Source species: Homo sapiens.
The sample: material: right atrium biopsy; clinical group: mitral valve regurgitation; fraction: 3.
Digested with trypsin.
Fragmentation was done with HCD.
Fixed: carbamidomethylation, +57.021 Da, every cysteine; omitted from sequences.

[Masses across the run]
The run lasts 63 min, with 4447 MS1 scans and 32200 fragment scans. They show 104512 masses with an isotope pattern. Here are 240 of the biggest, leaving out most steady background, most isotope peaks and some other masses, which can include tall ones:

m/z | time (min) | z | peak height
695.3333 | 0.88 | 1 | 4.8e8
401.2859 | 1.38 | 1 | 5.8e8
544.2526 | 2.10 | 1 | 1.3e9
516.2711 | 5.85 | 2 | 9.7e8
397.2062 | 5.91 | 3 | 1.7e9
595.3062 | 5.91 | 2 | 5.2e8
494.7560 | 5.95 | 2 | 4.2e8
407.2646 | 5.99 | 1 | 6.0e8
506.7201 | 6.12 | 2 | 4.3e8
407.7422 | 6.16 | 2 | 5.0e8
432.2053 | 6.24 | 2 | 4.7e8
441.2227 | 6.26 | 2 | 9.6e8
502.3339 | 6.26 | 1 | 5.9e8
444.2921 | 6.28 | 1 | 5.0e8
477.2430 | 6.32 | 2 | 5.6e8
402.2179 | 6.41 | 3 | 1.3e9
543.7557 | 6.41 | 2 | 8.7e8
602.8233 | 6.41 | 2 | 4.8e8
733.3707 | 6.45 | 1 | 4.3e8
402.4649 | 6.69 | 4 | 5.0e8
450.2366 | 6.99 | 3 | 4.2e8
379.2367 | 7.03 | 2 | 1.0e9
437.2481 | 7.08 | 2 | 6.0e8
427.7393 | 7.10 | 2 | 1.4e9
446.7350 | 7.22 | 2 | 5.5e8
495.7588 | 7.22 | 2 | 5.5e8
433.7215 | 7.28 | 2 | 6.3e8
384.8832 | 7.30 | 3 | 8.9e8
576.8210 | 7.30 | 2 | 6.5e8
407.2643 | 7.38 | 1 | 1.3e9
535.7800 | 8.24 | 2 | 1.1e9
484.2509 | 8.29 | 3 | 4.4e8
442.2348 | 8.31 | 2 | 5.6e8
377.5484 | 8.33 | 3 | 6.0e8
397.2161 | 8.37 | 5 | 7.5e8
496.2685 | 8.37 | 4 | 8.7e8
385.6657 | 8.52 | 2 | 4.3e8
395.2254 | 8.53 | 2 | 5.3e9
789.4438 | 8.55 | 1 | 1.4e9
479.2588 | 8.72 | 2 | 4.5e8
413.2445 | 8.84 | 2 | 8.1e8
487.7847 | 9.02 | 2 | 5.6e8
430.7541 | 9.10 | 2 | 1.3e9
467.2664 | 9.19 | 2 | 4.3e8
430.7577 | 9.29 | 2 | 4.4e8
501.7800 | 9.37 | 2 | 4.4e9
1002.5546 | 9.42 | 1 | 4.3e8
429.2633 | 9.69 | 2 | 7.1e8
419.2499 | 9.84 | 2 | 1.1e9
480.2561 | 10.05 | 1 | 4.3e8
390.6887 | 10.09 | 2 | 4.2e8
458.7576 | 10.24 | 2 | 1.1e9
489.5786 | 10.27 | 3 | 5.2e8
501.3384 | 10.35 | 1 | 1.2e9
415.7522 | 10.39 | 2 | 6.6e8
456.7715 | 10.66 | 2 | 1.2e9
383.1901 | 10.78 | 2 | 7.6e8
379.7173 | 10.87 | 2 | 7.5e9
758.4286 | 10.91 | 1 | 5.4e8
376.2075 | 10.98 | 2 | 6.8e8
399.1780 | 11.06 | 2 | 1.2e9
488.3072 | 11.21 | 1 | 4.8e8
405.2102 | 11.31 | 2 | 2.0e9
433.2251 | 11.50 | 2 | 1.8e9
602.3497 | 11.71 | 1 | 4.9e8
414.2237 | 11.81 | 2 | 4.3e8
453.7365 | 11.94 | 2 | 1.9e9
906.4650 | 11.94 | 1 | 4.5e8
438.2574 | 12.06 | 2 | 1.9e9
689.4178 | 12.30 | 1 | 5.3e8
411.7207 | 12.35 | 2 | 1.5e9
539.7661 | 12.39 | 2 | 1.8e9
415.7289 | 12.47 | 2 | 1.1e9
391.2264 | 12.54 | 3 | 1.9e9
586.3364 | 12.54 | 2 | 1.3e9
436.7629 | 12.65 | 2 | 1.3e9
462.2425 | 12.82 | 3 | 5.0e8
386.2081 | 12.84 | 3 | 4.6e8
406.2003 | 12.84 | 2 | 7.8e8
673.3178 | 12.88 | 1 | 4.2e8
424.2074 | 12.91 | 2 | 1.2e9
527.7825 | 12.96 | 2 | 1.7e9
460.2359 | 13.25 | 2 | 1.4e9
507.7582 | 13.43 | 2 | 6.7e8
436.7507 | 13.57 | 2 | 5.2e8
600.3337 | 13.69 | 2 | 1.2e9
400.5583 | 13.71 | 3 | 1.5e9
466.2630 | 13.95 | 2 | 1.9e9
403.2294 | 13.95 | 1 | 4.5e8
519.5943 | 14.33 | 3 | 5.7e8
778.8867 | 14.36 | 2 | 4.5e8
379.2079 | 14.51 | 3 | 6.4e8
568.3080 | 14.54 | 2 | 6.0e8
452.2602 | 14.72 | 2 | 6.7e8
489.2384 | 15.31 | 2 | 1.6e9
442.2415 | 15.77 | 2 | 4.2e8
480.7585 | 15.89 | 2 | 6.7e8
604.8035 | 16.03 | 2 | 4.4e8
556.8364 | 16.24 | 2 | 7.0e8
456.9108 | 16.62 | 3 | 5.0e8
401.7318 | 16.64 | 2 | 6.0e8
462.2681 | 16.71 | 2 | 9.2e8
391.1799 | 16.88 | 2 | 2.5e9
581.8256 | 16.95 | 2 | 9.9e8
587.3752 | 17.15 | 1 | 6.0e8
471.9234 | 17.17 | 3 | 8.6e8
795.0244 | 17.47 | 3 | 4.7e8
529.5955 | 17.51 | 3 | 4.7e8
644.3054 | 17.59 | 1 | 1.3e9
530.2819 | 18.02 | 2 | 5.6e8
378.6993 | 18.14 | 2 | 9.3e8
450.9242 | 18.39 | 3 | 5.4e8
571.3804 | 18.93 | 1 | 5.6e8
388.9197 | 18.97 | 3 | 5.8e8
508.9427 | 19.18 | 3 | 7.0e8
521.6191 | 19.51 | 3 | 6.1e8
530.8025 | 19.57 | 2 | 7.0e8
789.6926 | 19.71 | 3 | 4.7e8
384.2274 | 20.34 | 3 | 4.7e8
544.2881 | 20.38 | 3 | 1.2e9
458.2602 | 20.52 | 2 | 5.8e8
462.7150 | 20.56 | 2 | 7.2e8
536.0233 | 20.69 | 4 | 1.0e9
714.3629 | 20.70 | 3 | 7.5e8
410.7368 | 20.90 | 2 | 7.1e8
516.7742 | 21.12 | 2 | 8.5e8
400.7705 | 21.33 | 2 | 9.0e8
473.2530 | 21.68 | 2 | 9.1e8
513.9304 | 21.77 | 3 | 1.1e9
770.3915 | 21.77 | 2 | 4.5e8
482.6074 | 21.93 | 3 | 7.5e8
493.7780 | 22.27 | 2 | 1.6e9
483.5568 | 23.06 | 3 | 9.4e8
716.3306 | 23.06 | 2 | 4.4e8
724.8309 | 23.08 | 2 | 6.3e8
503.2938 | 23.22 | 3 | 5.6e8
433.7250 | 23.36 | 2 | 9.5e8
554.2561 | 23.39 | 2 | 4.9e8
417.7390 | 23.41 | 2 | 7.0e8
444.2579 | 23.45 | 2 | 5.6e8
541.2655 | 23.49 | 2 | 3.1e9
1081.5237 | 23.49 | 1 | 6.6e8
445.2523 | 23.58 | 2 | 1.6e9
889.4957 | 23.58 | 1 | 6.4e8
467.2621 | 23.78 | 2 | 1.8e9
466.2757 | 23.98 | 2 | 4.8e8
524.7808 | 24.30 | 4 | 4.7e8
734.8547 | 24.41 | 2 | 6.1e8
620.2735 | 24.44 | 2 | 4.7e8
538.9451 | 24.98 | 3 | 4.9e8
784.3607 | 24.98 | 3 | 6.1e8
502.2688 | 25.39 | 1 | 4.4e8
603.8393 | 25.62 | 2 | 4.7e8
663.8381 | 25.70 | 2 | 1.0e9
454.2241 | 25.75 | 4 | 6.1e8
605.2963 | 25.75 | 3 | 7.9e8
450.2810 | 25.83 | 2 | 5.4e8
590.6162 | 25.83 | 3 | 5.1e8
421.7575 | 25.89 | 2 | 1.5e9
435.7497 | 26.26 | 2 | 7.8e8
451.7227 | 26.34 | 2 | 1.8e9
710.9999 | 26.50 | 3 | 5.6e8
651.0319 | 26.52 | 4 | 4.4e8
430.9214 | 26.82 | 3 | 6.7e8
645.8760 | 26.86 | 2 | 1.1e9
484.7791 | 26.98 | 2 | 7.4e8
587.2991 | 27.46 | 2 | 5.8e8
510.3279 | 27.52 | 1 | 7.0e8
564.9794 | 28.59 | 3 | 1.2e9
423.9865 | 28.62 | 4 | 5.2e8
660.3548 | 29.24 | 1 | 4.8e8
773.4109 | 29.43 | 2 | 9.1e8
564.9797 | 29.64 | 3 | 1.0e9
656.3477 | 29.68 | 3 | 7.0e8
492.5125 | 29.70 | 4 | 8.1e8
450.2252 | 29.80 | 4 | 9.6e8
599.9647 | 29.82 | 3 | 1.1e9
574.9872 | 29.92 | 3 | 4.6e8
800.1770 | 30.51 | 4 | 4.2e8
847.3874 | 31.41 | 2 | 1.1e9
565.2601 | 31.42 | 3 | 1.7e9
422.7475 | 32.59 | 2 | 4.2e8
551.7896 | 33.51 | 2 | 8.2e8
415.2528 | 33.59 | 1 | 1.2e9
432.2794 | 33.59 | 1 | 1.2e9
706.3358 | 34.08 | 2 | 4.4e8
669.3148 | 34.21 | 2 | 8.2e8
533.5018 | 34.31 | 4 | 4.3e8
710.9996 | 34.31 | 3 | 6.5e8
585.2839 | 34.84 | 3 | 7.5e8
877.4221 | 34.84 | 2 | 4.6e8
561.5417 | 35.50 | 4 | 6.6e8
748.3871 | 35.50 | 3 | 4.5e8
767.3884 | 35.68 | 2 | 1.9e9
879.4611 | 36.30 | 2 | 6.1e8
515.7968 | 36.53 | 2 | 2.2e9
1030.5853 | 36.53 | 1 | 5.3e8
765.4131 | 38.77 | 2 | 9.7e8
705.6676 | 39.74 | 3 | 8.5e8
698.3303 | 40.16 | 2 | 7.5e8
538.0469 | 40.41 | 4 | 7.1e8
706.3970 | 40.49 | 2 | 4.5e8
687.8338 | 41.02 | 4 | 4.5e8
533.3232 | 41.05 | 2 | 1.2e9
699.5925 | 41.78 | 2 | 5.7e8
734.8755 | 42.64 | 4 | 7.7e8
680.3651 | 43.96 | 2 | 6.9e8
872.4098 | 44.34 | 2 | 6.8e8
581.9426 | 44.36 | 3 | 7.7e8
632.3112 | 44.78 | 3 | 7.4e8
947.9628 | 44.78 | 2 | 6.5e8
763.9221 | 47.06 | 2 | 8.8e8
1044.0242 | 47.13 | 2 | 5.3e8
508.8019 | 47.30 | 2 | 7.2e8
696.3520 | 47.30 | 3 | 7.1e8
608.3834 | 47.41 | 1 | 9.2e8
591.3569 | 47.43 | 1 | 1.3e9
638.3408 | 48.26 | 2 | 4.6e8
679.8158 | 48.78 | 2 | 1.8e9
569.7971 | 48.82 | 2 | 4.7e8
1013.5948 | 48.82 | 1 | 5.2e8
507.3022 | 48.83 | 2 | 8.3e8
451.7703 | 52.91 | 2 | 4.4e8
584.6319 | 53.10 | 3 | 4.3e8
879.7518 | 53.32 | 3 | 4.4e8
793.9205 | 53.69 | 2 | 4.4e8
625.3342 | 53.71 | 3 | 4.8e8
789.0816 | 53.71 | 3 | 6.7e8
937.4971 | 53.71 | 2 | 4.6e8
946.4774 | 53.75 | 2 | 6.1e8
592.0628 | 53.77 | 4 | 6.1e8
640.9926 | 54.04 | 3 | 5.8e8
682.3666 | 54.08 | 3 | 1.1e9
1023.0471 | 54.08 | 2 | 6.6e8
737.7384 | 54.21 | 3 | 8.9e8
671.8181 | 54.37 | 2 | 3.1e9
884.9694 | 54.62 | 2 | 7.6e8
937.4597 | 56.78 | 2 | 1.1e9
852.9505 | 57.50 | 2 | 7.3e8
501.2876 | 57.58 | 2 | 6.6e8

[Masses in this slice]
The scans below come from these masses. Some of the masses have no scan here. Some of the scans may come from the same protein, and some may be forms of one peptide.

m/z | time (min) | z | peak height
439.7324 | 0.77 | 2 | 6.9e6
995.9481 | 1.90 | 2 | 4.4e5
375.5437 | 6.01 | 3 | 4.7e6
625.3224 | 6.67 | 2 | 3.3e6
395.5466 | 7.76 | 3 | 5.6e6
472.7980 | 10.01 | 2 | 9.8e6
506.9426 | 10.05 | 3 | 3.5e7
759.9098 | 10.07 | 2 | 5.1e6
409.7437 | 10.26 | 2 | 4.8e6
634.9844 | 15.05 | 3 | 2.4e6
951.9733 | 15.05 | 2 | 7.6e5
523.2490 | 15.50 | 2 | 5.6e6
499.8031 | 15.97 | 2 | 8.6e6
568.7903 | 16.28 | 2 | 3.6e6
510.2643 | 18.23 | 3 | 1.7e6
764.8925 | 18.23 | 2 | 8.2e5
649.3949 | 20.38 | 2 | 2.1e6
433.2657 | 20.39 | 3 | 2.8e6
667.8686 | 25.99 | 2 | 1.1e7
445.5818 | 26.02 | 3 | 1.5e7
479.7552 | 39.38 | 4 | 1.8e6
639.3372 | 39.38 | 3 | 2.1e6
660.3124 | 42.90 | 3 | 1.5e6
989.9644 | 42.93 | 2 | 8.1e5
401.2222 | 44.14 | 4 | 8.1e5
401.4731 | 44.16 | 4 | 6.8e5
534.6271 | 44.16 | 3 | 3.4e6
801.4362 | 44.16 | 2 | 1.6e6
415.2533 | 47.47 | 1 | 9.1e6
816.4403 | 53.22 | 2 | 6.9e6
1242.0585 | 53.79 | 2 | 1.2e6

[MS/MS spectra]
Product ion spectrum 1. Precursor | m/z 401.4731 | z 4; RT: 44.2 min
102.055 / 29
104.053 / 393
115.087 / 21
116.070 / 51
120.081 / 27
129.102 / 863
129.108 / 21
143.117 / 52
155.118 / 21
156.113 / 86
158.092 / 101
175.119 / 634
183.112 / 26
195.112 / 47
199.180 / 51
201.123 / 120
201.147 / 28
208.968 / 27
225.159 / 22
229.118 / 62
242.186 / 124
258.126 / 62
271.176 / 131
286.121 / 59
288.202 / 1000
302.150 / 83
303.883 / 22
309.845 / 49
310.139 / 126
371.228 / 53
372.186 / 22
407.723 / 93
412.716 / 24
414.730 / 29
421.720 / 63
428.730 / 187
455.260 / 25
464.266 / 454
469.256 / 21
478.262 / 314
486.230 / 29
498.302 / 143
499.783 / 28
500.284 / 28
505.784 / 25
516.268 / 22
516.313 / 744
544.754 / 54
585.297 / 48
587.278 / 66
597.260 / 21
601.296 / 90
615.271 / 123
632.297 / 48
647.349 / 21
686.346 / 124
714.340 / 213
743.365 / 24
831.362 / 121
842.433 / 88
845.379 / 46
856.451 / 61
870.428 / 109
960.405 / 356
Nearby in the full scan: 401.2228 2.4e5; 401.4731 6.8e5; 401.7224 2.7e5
Possible identities:
1. LKEAEREVMDLLR picked at isotope +1, probability 98%
Source protein: Laminin subunit gamma-1 (LAMC1, P11047)
Fragment ions: 102.055 [imm E] | 104.053 [imm M] | 158.092 [y1-NH3] | 175.119 [y1] | 201.123 [EV-CO internal] | 201.147 [y3 2+] | 225.159 [b2-NH3] | 229.118 [EV internal] | 242.186 [b2] | 271.176 [y2-NH3] | 288.202 [y2] | 371.228 [b3] | 428.730 [b7 2+] | 469.256 [b8-H2O 2+] | 478.262 [b8 2+] | 486.230 [EAER internal] | 498.302 [y4-H2O] | 516.313 [y4] | 601.296 [b10 2+] | 647.349 [y5] | 856.451 [b7]

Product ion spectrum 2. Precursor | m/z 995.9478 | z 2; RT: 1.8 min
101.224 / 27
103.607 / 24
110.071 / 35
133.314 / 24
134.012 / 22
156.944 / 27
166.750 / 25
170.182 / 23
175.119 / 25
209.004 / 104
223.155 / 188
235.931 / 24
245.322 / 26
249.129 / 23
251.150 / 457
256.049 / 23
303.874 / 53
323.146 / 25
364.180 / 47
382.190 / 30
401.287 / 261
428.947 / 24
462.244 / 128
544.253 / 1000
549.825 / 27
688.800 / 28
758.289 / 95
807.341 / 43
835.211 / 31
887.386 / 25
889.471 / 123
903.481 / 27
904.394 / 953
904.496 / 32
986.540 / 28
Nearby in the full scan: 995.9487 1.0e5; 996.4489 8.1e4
Possible identities: no peptide assigned

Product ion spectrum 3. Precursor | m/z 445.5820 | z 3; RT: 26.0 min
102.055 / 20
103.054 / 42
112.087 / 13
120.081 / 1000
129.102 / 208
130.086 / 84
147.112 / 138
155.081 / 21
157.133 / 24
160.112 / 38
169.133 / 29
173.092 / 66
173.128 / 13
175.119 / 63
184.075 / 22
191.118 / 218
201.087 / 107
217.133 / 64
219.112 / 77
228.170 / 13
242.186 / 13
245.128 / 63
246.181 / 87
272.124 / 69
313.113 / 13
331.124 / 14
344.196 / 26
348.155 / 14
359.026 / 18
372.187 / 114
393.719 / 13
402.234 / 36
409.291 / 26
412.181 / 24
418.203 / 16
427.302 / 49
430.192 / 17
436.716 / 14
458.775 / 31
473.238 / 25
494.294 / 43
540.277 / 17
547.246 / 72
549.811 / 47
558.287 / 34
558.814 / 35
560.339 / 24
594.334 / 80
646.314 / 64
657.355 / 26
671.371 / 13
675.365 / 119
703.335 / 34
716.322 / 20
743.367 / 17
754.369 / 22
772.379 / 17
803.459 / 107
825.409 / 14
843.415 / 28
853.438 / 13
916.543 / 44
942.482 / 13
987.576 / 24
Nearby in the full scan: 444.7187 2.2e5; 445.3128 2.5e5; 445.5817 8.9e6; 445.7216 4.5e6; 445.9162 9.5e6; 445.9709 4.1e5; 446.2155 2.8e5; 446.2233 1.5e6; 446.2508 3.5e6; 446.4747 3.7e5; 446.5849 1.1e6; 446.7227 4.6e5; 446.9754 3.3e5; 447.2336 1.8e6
Possible identities:
1. FAEALKDNTVVK, probability 99%
Source protein: Leiomodin-2 (LMOD2, Q6P5Q4)
Fragment ions: 102.055 [imm E] | 120.081 [imm F] | 129.102 [y1-H2O] | 130.086 [y1-NH3] | 147.112 [y1] | 173.092 [AE-CO internal] | 173.128 [y3 2+] | 191.118 [a2] | 201.087 [AE internal] | 219.112 [b2] | 228.170 [y2-H2O] | 242.186 [LK internal] | 246.181 [y2] | 272.124 [AEA internal] | 313.113 [DNT-H2O internal] | 331.124 [DNT internal] | 348.155 [b3] | 393.719 [y7-NH3 2+] | 402.234 [y7 2+] | 430.192 [DNTV internal] | 458.775 [y8 2+] | 494.294 [y9 2+] | 549.811 [y10-H2O 2+] | 558.814 [y10 2+] | 560.339 [y5] | 594.334 [y11 2+] | 657.355 [y6-H2O] | 675.365 [y6] | 803.459 [y7] | 916.543 [y8] | 987.576 [y9]

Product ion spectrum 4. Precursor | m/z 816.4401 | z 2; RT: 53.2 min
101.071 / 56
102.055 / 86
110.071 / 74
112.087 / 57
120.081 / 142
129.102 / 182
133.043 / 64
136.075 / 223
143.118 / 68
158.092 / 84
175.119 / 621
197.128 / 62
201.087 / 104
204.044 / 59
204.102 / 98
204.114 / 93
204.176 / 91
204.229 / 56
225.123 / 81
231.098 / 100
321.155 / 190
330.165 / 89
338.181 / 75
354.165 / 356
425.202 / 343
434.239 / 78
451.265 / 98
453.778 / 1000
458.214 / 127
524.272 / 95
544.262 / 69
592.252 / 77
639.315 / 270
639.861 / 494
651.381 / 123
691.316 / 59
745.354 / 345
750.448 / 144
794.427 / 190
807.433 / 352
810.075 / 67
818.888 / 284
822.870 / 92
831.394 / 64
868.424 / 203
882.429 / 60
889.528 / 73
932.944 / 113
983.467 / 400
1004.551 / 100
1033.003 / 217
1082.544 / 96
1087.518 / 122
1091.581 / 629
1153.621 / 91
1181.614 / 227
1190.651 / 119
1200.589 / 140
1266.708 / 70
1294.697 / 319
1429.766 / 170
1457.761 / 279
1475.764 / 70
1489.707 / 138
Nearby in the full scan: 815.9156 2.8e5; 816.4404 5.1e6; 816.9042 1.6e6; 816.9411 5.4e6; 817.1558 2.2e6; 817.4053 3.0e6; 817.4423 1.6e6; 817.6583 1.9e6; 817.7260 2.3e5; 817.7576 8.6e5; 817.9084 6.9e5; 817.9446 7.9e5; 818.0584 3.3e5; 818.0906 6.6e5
Possible identities:
1. (pyro)-QLEAVSDRVTVLYR, probability 99%
Source protein: Ubiquinone biosynthesis monooxygenase COQ6, mitochondrial (COQ6, Q9Y2Z9)
Fragment ions: 101.071 [imm Q] | 102.055 [imm E] | 112.087 [imm R-NH3] | 136.075 [imm Y] | 158.092 [y1-NH3] | 175.119 [y1] | 197.128 [a2] | 201.087 [EA internal] | 225.123 [b2] | 321.155 [y2-NH3] | 338.181 [y2] | 354.165 [b3] | 425.202 [b4] | 434.239 [y3-NH3] | 451.265 [y3] | 453.778 [y7 2+] | 524.272 [b5] | 639.861 [y11 2+] | 651.381 [y5] | 750.448 [y6] | 807.433 [prec-H2O 2+] | 882.429 [b8] | 889.528 [y7-NH3] | 1004.551 [y8-NH3] | 1082.544 [b10] | 1091.581 [y9-NH3] | 1153.621 [a11] | 1181.614 [b11] | 1190.651 [y10-NH3] | 1266.708 [a12] | 1294.697 [b12] | 1429.766 [a13] | 1457.761 [b13]

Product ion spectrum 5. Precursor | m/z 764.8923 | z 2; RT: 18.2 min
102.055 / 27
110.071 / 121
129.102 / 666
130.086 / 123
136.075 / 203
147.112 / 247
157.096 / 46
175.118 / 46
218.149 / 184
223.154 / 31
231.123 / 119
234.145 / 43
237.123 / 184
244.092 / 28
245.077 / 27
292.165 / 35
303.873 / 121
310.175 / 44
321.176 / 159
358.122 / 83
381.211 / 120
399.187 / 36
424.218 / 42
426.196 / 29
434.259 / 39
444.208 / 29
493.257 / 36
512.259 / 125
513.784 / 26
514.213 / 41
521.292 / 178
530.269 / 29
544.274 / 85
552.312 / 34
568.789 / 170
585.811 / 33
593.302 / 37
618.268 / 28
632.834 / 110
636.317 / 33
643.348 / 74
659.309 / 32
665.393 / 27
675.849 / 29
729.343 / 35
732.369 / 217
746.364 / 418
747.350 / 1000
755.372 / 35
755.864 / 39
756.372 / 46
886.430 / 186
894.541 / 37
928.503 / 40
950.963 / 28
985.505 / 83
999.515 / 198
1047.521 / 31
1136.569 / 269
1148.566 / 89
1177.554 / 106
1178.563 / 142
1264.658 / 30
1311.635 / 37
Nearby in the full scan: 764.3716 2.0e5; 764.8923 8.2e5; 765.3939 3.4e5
Possible identities:
1. TYKHINEVYYAK, probability 99%
Source protein: Dual specificity tyrosine-phosphorylation-regulated kinase 1A (DYRK1A, Q13627) (or a close relative)
Fragment ions: 102.055 [imm E] | 110.071 [imm H] | 129.102 [y1-H2O] | 130.086 [y1-NH3] | 136.075 [imm Y] | 147.112 [y1] | 218.149 [y2] | 237.123 [a2] | 381.211 [y3] | 493.257 [b8 2+] | 512.259 [b4-H2O] | 530.269 [b4] | 544.274 [y4] | 568.789 [y9 2+] | 632.834 [y10 2+] | 643.348 [b5] | 756.372 [prec-NH3 2+] | 886.430 [b7] | 985.505 [b8] | 999.515 [y8] | 1136.569 [y9] | 1148.566 [b9] | 1264.658 [y10] | 1311.635 [b10]

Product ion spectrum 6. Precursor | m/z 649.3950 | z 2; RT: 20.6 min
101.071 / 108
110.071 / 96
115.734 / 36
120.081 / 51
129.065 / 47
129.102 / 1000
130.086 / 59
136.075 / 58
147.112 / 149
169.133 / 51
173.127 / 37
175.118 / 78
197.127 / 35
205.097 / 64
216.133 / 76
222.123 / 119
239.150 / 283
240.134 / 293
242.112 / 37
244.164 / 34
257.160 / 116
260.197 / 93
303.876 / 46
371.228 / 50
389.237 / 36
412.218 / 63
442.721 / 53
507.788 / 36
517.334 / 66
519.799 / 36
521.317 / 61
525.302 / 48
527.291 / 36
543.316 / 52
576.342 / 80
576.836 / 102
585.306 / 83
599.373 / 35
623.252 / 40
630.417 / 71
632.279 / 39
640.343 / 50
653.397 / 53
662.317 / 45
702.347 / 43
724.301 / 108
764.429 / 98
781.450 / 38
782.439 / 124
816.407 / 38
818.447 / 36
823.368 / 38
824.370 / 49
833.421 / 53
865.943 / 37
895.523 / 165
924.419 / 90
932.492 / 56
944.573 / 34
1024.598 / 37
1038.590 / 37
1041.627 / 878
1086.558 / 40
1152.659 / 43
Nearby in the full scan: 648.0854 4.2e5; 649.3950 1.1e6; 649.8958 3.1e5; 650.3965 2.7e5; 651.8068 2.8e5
Possible identities:
1. KQPNSILKEIK, probability 99%
Source protein: Leiomodin-2 (LMOD2, Q6P5Q4)
Fragment ions: 101.071 [imm Q] | 129.102 [y1-H2O] | 130.086 [y1-NH3] | 147.112 [y1] | 239.150 [b2-H2O] | 240.134 [b2-NH3] | 257.160 [b2] | 260.197 [y2] | 371.228 [y3-H2O] | 389.237 [y3] | 412.218 [PNSI internal] | 517.334 [y4] | 519.799 [b9 2+] | 521.317 [y9 2+] | 525.302 [PNSIL internal] | 576.342 [b10 2+] | 576.836 [y10-NH3 2+] | 630.417 [y5] | 653.397 [PNSILK internal] | 764.429 [b7-NH3] | 781.450 [b7] | 944.573 [y8] | 1024.598 [y9-NH3] | 1038.590 [b9] | 1041.627 [y9] | 1152.659 [y10-NH3]

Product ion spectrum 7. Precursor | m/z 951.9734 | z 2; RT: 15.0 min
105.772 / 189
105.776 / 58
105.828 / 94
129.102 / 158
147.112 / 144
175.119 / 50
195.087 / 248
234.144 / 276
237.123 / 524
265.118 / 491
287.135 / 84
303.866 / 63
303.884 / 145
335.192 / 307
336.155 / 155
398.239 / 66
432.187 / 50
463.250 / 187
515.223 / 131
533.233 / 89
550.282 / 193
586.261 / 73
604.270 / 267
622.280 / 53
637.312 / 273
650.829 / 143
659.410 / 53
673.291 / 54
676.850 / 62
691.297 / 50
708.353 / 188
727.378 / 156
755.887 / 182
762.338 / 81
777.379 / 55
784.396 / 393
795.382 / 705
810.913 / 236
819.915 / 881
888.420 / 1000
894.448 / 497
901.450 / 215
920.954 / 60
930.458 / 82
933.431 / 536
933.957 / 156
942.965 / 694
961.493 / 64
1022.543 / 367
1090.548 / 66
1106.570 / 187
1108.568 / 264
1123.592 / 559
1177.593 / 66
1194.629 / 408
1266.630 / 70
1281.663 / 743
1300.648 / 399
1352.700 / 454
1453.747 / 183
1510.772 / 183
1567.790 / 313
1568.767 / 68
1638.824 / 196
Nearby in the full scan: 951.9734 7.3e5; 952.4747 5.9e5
Possible identities:
1. TYAGGTASATKVSASSGATSK, probability 99%
Source protein: Isoform 5 of Calpastatin (CAST, P20810-5)
Fragment ions: 129.102 [y1-H2O] | 147.112 [y1] | 234.144 [y2] | 237.123 [a2] | 265.118 [b2] | 287.135 [AGGT internal] | 335.192 [y3] | 336.155 [b3] | 432.187 [b5-H2O] | 463.250 [y5] | 533.233 [b6-H2O] | 550.282 [y6] | 604.270 [b7-H2O] | 622.280 [b7] | 637.312 [y7] | 676.850 [y15 2+] | 691.297 [b8-H2O] | 708.353 [y8] | 727.378 [y16 2+] | 755.887 [y17 2+] | 762.338 [b9-H2O] | 777.379 [y9-H2O] | 784.396 [y18 2+] | 795.382 [y9] | 810.913 [y19-H2O 2+] | 819.915 [y19 2+] | 894.448 [y10] | 901.450 [y20 2+] | 942.965 [prec-H2O 2+] | 1022.543 [y11] | 1090.548 [b12-H2O] | 1106.570 [y12-NH3] | 1108.568 [b12] | 1123.592 [y12] | 1177.593 [b13-H2O] | 1194.629 [y13] | 1266.630 [b14] | 1281.663 [y14] | 1352.700 [y15] | 1453.747 [y16] | 1510.772 [y17] | 1567.790 [y18] | 1638.824 [y19]

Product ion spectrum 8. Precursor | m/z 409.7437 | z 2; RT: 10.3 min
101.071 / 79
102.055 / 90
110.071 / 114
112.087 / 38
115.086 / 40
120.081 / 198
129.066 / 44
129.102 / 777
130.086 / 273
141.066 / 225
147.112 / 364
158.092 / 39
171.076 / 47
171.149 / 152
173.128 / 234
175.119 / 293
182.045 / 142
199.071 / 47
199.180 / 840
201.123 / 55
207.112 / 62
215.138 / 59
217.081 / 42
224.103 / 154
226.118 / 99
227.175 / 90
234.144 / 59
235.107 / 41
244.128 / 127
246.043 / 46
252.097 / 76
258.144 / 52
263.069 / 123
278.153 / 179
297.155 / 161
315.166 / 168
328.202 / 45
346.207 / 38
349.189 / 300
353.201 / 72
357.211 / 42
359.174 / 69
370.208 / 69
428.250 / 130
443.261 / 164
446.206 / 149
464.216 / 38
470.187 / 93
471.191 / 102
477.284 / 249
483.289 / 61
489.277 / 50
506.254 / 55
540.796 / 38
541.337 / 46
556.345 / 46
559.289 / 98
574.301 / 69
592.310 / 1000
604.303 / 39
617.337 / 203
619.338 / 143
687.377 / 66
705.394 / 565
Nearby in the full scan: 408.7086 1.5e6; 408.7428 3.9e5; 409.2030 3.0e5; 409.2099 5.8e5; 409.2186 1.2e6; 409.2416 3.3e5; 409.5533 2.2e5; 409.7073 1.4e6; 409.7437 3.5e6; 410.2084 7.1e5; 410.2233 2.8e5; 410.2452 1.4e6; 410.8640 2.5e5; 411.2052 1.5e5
Possible identities:
1. LIDKAMK, probability 99%
Source protein: Mitochondrial fission 1 protein (FIS1, Q9Y3D6)
Fragment ions: 129.102 [y1-H2O] | 130.086 [y1-NH3] | 147.112 [y1] | 199.180 [a2] | 227.175 [b2] | 244.128 [DK internal] | 278.153 [y2] | 315.166 [DKA internal] | 349.189 [y3] | 353.201 [y6 2+] | 357.211 [IDK internal] | 428.250 [IDKA internal] | 446.206 [DKAM internal] | 477.284 [y4] | 541.337 [b5] | 574.301 [y5-H2O] | 592.310 [y5] | 705.394 [y6]

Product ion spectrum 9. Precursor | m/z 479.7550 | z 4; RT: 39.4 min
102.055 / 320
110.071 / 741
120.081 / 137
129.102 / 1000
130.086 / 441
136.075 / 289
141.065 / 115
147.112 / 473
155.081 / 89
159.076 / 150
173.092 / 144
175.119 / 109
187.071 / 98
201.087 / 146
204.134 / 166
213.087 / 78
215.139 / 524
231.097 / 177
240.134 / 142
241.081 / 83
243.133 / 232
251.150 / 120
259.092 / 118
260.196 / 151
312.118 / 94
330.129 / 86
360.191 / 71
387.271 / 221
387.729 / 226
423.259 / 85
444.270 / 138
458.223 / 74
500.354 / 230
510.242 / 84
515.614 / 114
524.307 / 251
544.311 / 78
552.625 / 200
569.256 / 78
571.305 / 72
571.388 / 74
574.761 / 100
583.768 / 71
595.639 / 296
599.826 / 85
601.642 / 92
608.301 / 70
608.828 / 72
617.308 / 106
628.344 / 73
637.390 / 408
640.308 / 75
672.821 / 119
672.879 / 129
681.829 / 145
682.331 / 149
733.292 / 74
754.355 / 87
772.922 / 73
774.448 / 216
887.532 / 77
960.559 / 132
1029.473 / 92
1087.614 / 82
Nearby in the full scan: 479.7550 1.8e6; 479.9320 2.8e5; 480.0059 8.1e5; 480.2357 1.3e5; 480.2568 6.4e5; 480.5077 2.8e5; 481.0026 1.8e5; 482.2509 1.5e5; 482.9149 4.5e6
Possible identities:
1. LEEAEKEAELHLTYLK, probability 99%
Source protein: RING finger protein 214 (RNF214, Q8ND24)
Fragment ions: 102.055 [imm E] | 110.071 [imm H] | 129.102 [y1-H2O] | 130.086 [y1-NH3] | 136.075 [imm Y] | 147.112 [y1] | 173.092 [EA-CO internal] | 201.087 [EA internal] | 215.139 [a2] | 231.097 [EE-CO internal] | 241.081 [EE-H2O internal] | 243.133 [b2] | 251.150 [LH internal] | 259.092 [EE internal] | 260.196 [y2] | 312.118 [EEA-H2O internal] | 330.129 [EEA internal] | 387.729 [y6 2+] | 423.259 [y3] | 444.270 [y7 2+] | 458.223 [EAEK internal] | 515.614 [y13 3+] | 524.307 [y4] | 544.311 [y9 2+] | 599.826 [y10-H2O 2+] | 601.642 [y15 3+] | 608.828 [y10 2+] | 637.390 [y5] | 640.308 [b11 2+] | 672.879 [y11 2+] | 772.922 [y13 2+] | 774.448 [y6] | 887.532 [y7] | 1029.473 [b9] | 1087.614 [y9]

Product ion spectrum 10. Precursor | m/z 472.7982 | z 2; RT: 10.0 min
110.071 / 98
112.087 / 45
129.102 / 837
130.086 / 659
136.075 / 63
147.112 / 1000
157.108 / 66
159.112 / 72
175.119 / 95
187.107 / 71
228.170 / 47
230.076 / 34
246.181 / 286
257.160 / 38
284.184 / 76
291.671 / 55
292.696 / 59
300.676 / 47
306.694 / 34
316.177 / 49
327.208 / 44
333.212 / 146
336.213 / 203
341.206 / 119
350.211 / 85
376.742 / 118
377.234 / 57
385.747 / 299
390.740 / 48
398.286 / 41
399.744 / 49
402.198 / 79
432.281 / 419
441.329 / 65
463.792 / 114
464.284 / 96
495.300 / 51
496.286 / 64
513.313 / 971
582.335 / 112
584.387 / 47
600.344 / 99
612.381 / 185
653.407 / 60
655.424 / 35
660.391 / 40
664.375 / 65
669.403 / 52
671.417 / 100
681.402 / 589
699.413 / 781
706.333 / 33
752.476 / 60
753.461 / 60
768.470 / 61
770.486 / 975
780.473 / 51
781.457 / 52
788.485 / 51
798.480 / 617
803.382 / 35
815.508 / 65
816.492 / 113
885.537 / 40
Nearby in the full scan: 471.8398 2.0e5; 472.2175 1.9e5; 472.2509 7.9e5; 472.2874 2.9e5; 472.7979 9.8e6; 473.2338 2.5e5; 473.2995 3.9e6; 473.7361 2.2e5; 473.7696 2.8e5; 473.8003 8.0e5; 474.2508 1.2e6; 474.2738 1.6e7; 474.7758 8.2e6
Possible identities:
1. RKLDVSVK, probability 99%
Source protein: Extended synaptotagmin-1 (ESYT1, Q9BSJ8)
Fragment ions: 112.087 [imm R-NH3] | 129.102 [y1-H2O] | 130.086 [y1-NH3] | 147.112 [y1] | 159.112 [VS-CO internal] | 187.107 [VS internal] | 228.170 [y2-H2O] | 246.181 [y2] | 257.160 [b4 2+] | 306.694 [b5 2+] | 333.212 [y3] | 341.206 [b6-H2O 2+] | 350.211 [b6 2+] | 390.740 [b7-H2O 2+] | 398.286 [b3] | 399.744 [b7 2+] | 432.281 [y4] | 463.792 [prec-H2O 2+] | 464.284 [prec-NH3 2+] | 495.300 [b4-H2O] | 496.286 [b4-NH3] | 513.313 [b4] | 584.387 [a5] | 612.381 [b5] | 660.391 [y6] | 671.417 [a6] | 681.402 [b6-H2O] | 699.413 [b6] | 770.486 [a7] | 780.473 [b7-H2O] | 781.457 [b7-NH3] | 788.485 [y7] | 798.480 [b7]

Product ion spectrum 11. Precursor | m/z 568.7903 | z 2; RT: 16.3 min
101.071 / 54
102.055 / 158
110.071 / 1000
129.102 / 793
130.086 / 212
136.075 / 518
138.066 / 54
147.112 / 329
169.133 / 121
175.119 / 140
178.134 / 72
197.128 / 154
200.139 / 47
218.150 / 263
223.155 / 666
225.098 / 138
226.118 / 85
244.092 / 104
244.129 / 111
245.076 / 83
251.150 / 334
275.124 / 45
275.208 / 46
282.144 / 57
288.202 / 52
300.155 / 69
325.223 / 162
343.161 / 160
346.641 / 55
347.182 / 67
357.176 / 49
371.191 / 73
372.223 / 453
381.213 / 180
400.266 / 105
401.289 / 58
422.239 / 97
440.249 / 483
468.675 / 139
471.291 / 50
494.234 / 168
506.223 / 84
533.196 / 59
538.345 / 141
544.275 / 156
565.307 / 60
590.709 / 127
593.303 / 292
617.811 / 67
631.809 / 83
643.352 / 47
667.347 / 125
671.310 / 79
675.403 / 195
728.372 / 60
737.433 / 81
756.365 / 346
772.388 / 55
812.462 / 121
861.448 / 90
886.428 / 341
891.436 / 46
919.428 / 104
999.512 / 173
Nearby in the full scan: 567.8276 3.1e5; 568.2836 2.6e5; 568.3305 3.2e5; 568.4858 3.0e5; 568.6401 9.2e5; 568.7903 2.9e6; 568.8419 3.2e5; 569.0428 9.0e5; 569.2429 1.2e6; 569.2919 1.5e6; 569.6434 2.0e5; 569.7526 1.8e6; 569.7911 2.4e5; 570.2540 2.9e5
Compared with scan 5, the neutral mass is about 392.20 Da lighter. Recurring here: that scan's y1, y2, y3, y4 and y8. Shifted by that mass: scan 5's b5 to 251.150 (b2 here), b7 to 494.234 (b4 here), b8 to 593.303 (b5 here), b9 to 756.365 (b6 here), b10 to 919.428 (b7 here).
Possible identities:
1. HINEVYYAK, probability 99%
Source protein: Dual specificity tyrosine-phosphorylation-regulated kinase 1A (DYRK1A, Q13627) (or a close relative)
Fragment ions: 102.055 [imm E] | 110.071 [imm H] | 129.102 [y1-H2O] | 130.086 [y1-NH3] | 136.075 [imm Y] | 147.112 [y1] | 200.139 [y2-H2O] | 218.150 [y2] | 223.155 [a2] | 244.092 [NE internal] | 251.150 [b2] | 343.161 [NEV internal] | 347.182 [b3-H2O] | 357.176 [INE internal] | 381.213 [y3] | 494.234 [b4] | 506.223 [NEVY internal] | 544.275 [y4] | 565.307 [a5] | 593.303 [b5] | 728.372 [a6] | 756.365 [b6] | 772.388 [y6] | 886.428 [y7] | 891.436 [a7] | 919.428 [b7] | 999.512 [y8]

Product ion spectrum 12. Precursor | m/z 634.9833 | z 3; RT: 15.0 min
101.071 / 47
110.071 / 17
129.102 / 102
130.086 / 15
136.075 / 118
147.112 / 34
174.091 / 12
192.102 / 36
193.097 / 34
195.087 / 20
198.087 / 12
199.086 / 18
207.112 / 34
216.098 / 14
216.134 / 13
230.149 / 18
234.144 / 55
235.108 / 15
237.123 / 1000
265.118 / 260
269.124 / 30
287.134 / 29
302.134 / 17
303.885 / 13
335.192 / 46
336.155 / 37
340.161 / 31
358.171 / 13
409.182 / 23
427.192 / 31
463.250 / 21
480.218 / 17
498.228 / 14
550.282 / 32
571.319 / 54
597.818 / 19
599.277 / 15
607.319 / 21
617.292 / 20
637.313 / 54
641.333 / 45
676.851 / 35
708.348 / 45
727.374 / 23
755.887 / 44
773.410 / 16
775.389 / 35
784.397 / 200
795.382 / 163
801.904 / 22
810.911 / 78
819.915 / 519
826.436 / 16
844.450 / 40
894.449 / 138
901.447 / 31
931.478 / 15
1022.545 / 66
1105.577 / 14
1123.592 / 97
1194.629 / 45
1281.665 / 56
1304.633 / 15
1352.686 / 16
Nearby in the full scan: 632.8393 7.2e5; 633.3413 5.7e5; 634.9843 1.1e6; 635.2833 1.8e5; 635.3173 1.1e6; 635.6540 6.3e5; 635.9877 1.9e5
Same neutral mass as scan 7, at another charge and at about the same time. Shared peaks include that scan's y14, y15, y15 2+, y16 2+, y17 2+, y18 2+, y19 2+ and y20 2+.
Possible identities:
1. TYAGGTASATKVSASSGATSK, probability 99%
Source protein: Isoform 5 of Calpastatin (CAST, P20810-5)
Fragment ions: 129.102 [y1-H2O] | 130.086 [y1-NH3] | 136.075 [imm Y] | 147.112 [y1] | 198.087 [GGT-H2O internal] | 207.112 [YA-CO internal] | 216.098 [GGT internal] | 216.134 [y2-H2O] | 230.149 [TK internal] | 234.144 [y2] | 235.108 [YA internal] | 237.123 [a2] | 265.118 [b2] | 287.134 [AGGT internal] | 335.192 [y3] | 336.155 [b3] | 463.250 [y5] | 550.282 [y6] | 597.818 [y13 2+] | 637.313 [y7] | 641.333 [y14 2+] | 676.851 [y15 2+] | 708.348 [y8] | 727.374 [y16 2+] | 755.887 [y17 2+] | 775.389 [y18-H2O 2+] | 784.397 [y18 2+] | 795.382 [y9] | 810.911 [y19-H2O 2+] | 819.915 [y19 2+] | 894.449 [y10] | 901.447 [y20 2+] | 1022.545 [y11] | 1105.577 [y12-H2O] | 1123.592 [y12] | 1194.629 [y13] | 1281.665 [y14] | 1352.686 [y15]

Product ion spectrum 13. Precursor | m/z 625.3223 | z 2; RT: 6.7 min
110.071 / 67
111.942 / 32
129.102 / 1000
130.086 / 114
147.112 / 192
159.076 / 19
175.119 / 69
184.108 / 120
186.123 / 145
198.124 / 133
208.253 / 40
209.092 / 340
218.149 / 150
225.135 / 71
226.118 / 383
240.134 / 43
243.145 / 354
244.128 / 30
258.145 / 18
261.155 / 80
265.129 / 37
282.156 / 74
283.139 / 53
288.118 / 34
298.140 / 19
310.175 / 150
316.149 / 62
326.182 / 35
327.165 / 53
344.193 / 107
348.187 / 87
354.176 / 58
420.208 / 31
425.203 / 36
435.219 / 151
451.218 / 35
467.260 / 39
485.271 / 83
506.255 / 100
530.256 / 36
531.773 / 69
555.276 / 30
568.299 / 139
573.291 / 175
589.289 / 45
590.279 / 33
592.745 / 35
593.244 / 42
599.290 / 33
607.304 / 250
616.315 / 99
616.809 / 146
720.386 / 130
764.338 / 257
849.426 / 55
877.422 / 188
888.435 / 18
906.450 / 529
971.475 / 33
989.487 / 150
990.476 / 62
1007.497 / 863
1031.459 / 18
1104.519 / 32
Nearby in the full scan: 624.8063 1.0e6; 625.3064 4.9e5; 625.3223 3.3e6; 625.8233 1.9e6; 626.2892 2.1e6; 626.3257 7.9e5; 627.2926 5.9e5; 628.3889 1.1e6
Possible identities:
1. NKTGEITASSNK, probability 99%
Source protein: Nuclear protein localization protein 4 homolog (NPLOC4, Q8TAT6)
Fragment ions: 129.102 [y1-H2O] | 130.086 [y1-NH3] | 147.112 [y1] | 159.076 [TG internal] | 225.135 [b2-H2O] | 226.118 [b2-NH3] | 243.145 [b2] | 244.128 [y2-NH3] | 261.155 [y2] | 288.118 [TGE internal] | 326.182 [b3-H2O] | 327.165 [b3-NH3] | 344.193 [b3] | 348.187 [y3] | 435.219 [y4] | 506.255 [y5] | 530.256 [b5] | 568.299 [y11 2+] | 589.289 [y6-H2O] | 590.279 [y6-NH3] | 607.304 [y6] | 616.315 [prec-H2O 2+] | 616.809 [prec-NH3 2+] | 720.386 [y7] | 849.426 [y8] | 888.435 [y9-H2O] | 906.450 [y9] | 971.475 [b10-H2O] | 989.487 [b10] | 990.476 [y10-NH3] | 1007.497 [y10]
Further peaks fit a co-eluting peptide: ADGKISEQSDAK [z=2] - 218.149 [y2] | 420.208 [y4] | 485.271 [b5] | 764.338 [y7] | 877.422 [y8] | 1031.459 [b10]

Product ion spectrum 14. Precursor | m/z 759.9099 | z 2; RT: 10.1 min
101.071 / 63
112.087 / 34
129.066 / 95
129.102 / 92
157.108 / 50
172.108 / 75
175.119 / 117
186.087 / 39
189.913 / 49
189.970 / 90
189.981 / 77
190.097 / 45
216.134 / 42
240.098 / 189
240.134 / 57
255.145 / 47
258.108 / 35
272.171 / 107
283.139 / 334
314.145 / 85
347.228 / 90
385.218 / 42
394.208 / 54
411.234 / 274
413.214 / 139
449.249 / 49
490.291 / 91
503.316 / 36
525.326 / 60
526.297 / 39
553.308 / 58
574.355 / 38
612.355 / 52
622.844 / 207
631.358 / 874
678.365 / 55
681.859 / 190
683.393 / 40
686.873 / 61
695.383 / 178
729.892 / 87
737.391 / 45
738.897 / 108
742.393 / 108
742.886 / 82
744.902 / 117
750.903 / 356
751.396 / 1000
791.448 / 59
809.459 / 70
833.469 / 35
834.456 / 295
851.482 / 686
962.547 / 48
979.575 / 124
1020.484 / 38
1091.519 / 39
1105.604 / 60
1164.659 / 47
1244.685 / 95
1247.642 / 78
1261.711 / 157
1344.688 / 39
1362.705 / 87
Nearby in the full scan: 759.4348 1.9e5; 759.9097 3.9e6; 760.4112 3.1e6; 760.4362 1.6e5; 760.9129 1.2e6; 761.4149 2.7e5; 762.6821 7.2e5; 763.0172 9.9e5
Possible identities:
1. (ac)-SQPGQKPAASPRPR, probability 99%
Source protein: Isoform 5 of Calpastatin (CAST, P20810-5)
Fragment ions: 101.071 [imm Q] | 112.087 [imm R-NH3] | 157.108 [y1-H2O] | 175.119 [y1] | 186.087 [GQ internal] | 240.098 [b2-H2O] | 240.134 [PAA internal] | 255.145 [y2-NH3] | 258.108 [b2] | 272.171 [y2] | 283.139 [QPG internal] | 411.234 [PGQK internal] | 490.291 [y9 2+] | 525.326 [y4] | 612.355 [y5] | 622.844 [y12-NH3 2+] | 631.358 [y12 2+] | 683.393 [y6] | 686.873 [y13-NH3 2+] | 695.383 [y13 2+] | 750.903 [prec-H2O 2+] | 751.396 [prec-NH3 2+] | 833.469 [y8-H2O] | 834.456 [y8-NH3] | 851.482 [y8] | 962.547 [y9-NH3] | 979.575 [y9] | 1164.659 [y11] | 1244.685 [y12-NH3] | 1247.642 [b12] | 1261.711 [y12] | 1344.688 [b13]

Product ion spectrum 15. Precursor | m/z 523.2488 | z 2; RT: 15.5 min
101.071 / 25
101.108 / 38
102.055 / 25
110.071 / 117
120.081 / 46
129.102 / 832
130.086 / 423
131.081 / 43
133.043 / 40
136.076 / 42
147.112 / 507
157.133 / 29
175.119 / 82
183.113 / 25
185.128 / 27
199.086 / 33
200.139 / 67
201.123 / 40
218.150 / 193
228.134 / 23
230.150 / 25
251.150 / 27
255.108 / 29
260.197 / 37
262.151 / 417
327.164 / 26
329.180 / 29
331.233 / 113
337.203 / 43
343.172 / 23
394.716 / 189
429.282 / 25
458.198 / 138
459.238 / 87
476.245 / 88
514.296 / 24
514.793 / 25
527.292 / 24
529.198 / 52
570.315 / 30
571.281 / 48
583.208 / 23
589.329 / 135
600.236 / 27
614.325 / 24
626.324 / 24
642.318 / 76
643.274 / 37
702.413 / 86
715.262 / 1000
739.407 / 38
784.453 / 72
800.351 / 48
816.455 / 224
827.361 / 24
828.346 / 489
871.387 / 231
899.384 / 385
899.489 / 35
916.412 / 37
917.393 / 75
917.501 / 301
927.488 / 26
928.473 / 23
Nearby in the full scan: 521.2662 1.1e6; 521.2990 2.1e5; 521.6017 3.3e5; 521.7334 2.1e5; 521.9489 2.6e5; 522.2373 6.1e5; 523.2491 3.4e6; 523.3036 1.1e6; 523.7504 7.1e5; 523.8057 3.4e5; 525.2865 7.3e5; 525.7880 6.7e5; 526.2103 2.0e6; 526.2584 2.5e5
Possible identities: unidentified

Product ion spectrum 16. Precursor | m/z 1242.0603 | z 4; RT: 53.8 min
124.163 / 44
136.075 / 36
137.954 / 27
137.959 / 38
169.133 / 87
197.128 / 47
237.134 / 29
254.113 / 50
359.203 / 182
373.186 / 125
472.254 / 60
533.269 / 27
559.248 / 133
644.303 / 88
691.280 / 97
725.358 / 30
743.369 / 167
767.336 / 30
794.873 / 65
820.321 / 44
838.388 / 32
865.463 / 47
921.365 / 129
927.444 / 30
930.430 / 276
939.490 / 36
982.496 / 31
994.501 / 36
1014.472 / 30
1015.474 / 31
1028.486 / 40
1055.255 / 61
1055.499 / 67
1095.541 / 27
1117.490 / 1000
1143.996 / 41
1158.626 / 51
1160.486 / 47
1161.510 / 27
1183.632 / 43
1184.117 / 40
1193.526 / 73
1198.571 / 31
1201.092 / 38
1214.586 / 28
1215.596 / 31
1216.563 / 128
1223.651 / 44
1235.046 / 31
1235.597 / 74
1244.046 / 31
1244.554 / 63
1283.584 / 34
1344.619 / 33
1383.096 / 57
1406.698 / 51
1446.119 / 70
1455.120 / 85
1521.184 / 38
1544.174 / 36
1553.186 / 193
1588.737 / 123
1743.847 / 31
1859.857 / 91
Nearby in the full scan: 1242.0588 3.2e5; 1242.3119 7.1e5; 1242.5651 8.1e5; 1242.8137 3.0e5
Possible identities: not identified

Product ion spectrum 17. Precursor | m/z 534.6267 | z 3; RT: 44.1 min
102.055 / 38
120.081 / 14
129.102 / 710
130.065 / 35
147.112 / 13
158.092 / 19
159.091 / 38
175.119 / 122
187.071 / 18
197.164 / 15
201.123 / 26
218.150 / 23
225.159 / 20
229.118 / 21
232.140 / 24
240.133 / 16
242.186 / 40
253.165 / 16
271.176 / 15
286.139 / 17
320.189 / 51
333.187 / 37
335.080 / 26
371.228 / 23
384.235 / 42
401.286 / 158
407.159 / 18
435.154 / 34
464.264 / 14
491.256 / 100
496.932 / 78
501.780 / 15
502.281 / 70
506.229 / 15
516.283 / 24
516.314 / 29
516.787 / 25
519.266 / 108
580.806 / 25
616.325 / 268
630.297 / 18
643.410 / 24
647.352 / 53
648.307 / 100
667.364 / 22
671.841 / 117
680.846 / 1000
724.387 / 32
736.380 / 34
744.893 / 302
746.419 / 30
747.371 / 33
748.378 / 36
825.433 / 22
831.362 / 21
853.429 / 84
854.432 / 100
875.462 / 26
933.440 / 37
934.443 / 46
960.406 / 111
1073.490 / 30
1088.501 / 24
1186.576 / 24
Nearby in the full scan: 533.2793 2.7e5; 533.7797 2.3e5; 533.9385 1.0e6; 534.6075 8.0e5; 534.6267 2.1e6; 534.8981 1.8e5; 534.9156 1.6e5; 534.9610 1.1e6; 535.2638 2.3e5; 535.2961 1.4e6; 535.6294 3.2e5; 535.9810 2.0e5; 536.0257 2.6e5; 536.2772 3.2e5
Possible identities:
1. LKEAEREVMDLLR, probability 99%
Source protein: Laminin subunit gamma-1 (LAMC1, P11047)
Fragment ions: 102.055 [imm E] | 158.092 [y1-NH3] | 175.119 [y1] | 201.123 [EV-CO internal] | 225.159 [b2-NH3] | 229.118 [EV internal] | 242.186 [b2] | 271.176 [y2-NH3] | 371.228 [b3] | 401.286 [y3] | 496.932 [y12 3+] | 516.283 [y8 2+] | 516.314 [y4] | 516.787 [y8 2+ isotope] | 580.806 [y9 2+] | 616.325 [y10 2+] | 647.352 [y5] | 671.841 [y11-H2O 2+] | 680.846 [y11 2+] | 736.380 [y12-NH3 2+] | 744.893 [y12 2+] | 746.419 [y6] | 875.462 [y7]

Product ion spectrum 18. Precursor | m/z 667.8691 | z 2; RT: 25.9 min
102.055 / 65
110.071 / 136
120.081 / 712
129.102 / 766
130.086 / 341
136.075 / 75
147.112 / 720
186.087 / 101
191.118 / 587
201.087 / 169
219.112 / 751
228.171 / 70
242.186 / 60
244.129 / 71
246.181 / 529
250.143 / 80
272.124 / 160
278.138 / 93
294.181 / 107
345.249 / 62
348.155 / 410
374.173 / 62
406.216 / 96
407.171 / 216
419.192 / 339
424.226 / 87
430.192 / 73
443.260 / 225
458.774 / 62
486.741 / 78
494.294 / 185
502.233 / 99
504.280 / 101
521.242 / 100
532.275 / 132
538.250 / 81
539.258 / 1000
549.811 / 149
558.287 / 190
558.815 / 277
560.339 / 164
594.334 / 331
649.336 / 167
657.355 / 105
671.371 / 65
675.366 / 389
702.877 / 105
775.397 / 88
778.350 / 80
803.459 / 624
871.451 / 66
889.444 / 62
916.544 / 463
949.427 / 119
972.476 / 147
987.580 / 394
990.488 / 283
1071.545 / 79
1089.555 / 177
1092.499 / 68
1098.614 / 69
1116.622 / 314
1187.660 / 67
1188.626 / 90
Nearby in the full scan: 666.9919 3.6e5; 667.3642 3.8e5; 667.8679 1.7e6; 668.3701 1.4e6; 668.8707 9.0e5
The same neutral mass as scan 3, in a different charge state and at about the same time. The peaks in common include scan 3's y6, y7, y8, y8 2+, y9, y9 2+, y10 2+ and y11 2+.
Possible identities:
1. FAEALKDNTVVK, probability 99%
Source protein: Leiomodin-2 (LMOD2, Q6P5Q4)
Fragment ions: 102.055 [imm E] | 120.081 [imm F] | 129.102 [y1-H2O] | 130.086 [y1-NH3] | 147.112 [y1] | 191.118 [a2] | 201.087 [AE internal] | 219.112 [b2] | 228.171 [y2-H2O] | 242.186 [LK internal] | 244.129 [KD internal] | 246.181 [y2] | 272.124 [AEA internal] | 345.249 [y3] | 348.155 [b3] | 419.192 [b4] | 430.192 [DNTV internal] | 458.774 [y8 2+] | 486.741 [b9-H2O 2+] | 494.294 [y9 2+] | 504.280 [a5] | 532.275 [b5] | 549.811 [y10-H2O 2+] | 558.815 [y10 2+] | 560.339 [y5] | 594.334 [y11 2+] | 657.355 [y6-H2O] | 675.366 [y6] | 775.397 [b7] | 803.459 [y7] | 889.444 [b8] | 916.544 [y8] | 972.476 [b9-H2O] | 987.580 [y9] | 990.488 [b9] | 1071.545 [b10-H2O] | 1089.555 [b10] | 1098.614 [y10-H2O] | 1116.622 [y10] | 1187.660 [y11] | 1188.626 [b11]

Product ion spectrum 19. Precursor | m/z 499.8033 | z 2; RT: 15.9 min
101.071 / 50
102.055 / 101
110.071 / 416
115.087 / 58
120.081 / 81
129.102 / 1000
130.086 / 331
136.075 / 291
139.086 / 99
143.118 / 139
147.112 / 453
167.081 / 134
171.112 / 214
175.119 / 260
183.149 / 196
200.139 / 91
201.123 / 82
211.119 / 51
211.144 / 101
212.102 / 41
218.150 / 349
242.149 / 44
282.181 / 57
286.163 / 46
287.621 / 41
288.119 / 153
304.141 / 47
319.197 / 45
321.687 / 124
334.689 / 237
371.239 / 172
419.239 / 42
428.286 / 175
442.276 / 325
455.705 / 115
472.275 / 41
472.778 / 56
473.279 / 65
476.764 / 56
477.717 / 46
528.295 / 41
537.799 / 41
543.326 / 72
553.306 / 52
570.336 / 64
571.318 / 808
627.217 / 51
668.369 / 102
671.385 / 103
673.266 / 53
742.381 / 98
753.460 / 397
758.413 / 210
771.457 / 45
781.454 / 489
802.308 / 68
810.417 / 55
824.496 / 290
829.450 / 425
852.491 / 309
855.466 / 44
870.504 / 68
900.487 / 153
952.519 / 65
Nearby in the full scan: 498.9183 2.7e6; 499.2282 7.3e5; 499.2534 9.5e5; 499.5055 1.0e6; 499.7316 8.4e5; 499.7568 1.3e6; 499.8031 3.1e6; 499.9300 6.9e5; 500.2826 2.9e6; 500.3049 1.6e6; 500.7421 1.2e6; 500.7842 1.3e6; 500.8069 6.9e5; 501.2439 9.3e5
Possible identities:
1. ARTLEPLAK, probability 99%
Source protein: Protein CEBPZOS (CEBPZOS, A8MTT3)
Fragment ions: 102.055 [imm E] | 129.102 [y1-H2O] | 130.086 [y1-NH3] | 147.112 [y1] | 183.149 [PL-CO internal] | 200.139 [y2-H2O] | 201.123 [y2-NH3] | 211.119 [b2-NH3] | 211.144 [PL internal] | 218.150 [y2] | 282.181 [PLA internal] | 286.163 [b5 2+] | 334.689 [b6 2+] | 371.239 [RTL internal] | 428.286 [y4] | 442.276 [b4] | 543.326 [a5] | 553.306 [b5-H2O] | 571.318 [b5] | 668.369 [b6] | 753.460 [a7] | 771.457 [y7] | 781.454 [b7] | 824.496 [a8] | 852.491 [b8]

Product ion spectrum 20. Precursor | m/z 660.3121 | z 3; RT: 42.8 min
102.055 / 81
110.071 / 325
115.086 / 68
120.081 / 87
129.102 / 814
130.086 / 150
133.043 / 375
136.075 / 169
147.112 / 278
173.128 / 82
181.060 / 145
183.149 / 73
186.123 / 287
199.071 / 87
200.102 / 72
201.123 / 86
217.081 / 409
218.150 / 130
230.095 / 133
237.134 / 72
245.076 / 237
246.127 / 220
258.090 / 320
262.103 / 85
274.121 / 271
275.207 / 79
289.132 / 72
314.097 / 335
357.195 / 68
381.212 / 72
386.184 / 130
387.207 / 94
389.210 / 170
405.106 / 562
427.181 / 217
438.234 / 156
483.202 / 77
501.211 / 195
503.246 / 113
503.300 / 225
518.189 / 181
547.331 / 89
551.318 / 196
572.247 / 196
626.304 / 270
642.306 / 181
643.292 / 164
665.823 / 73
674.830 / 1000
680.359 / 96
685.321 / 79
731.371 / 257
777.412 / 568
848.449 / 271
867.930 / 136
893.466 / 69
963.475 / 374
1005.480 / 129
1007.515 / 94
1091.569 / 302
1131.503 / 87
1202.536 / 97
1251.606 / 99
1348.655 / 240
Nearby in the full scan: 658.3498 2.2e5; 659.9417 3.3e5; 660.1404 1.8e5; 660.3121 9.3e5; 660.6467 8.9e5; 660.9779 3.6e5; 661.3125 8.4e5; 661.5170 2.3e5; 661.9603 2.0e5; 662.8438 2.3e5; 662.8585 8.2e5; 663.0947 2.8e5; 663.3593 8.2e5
Possible identities:
1. DECLLPCKDAPELGYAK, probability 99%
Source protein: Nuclear protein localization protein 4 homolog (NPLOC4, Q8TAT6)
Fragment ions: 102.055 [imm E] | 129.102 [y1-H2O] | 130.086 [y1-NH3] | 133.043 [imm C(cam)] | 136.075 [imm Y] | 147.112 [y1] | 201.123 [y2-NH3] | 217.081 [a2] | 218.150 [y2] | 230.095 [PC-CO internal] | 245.076 [b2] | 246.127 [CL-CO internal] | 258.090 [PC internal] | 274.121 [CL internal] | 289.132 [CK internal] | 381.212 [y3] | 386.184 [PCK internal] | 387.207 [CLL internal] | 389.210 [y7 2+] | 405.106 [b3] | 438.234 [y4] | 501.211 [PCKD internal] | 518.189 [b4] | 551.318 [y5] | 572.247 [PCKDA internal] | 626.304 [y11 2+] | 665.823 [y12-H2O 2+] | 674.830 [y12 2+] | 680.359 [y6] | 731.371 [y13 2+] | 777.412 [y7] | 848.449 [y8] | 867.930 [y15 2+] | 963.475 [y9] | 1091.569 [y10] | 1251.606 [y11] | 1348.655 [y12]

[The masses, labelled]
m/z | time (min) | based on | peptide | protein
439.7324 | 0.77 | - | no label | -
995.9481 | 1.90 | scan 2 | no label | -
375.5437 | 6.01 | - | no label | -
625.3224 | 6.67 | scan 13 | NKTGEITASSNK | NPLOC4
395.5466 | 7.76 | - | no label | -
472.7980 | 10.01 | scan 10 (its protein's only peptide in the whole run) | RKLDVSVK | ESYT1 (rests on one peptide)
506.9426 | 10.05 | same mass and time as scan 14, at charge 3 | (ac)-SQPGQKPAASPRPR | CAST
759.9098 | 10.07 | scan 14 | (ac)-SQPGQKPAASPRPR | CAST
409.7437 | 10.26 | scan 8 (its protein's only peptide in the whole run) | LIDKAMK | FIS1 (rests on one peptide)
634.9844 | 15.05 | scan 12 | TYAGGTASATKVSASSGATSK | CAST
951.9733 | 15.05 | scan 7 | TYAGGTASATKVSASSGATSK | CAST
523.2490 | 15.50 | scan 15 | no label | -
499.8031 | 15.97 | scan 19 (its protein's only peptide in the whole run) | ARTLEPLAK | CEBPZOS (rests on one peptide)
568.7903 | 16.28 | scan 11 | HINEVYYAK | DYRK1A (or a close relative)
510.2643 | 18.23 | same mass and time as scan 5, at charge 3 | TYKHINEVYYAK | DYRK1A (or a close relative)
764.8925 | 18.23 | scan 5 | TYKHINEVYYAK | DYRK1A (or a close relative)
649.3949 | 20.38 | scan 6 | KQPNSILKEIK | LMOD2
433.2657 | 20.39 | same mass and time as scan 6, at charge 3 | KQPNSILKEIK | LMOD2
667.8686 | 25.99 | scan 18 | FAEALKDNTVVK | LMOD2
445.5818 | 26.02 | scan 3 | FAEALKDNTVVK | LMOD2
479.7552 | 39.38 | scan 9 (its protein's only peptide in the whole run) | LEEAEKEAELHLTYLK | RNF214 (rests on one peptide)
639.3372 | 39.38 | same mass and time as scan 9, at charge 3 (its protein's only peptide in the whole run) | LEEAEKEAELHLTYLK | RNF214 (rests on one peptide)
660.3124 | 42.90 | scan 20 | DECLLPCKDAPELGYAK | NPLOC4
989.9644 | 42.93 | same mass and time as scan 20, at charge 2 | DECLLPCKDAPELGYAK | NPLOC4
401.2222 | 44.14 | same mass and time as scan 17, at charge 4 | LKEAEREVMDLLR | LAMC1
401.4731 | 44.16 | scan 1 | LKEAEREVMDLLR picked at isotope +1 | LAMC1
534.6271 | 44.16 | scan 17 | LKEAEREVMDLLR | LAMC1
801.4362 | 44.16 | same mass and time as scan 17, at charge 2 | LKEAEREVMDLLR | LAMC1
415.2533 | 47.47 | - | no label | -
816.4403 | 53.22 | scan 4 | (pyro)-QLEAVSDRVTVLYR | COQ6
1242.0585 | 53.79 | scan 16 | no label | -

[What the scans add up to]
- Scans 3, 6 and 18: 2 peptides of Leiomodin-2 (LMOD2, Q6P5Q4). These scans cover residues 232-243 and 487-497 of its 547 residues.
- Scans 5 and 11: 2 peptides of Dual specificity tyrosine-phosphorylation-regulated kinase 1A (DYRK1A, Q13627). These scans cover residues 103-114 of its 763 residues. Each could also come from a close relative.
- Scans 7, 12 and 14: 2 peptides of Isoform 5 of Calpastatin (CAST, P20810-5). These scans cover residues 2-15 and 60-80 of its 756 residues.
- Scans 13 and 20: 2 peptides of Nuclear protein localization protein 4 homolog (NPLOC4, Q8TAT6). These scans cover residues 51-62 and 397-413 of its 608 residues.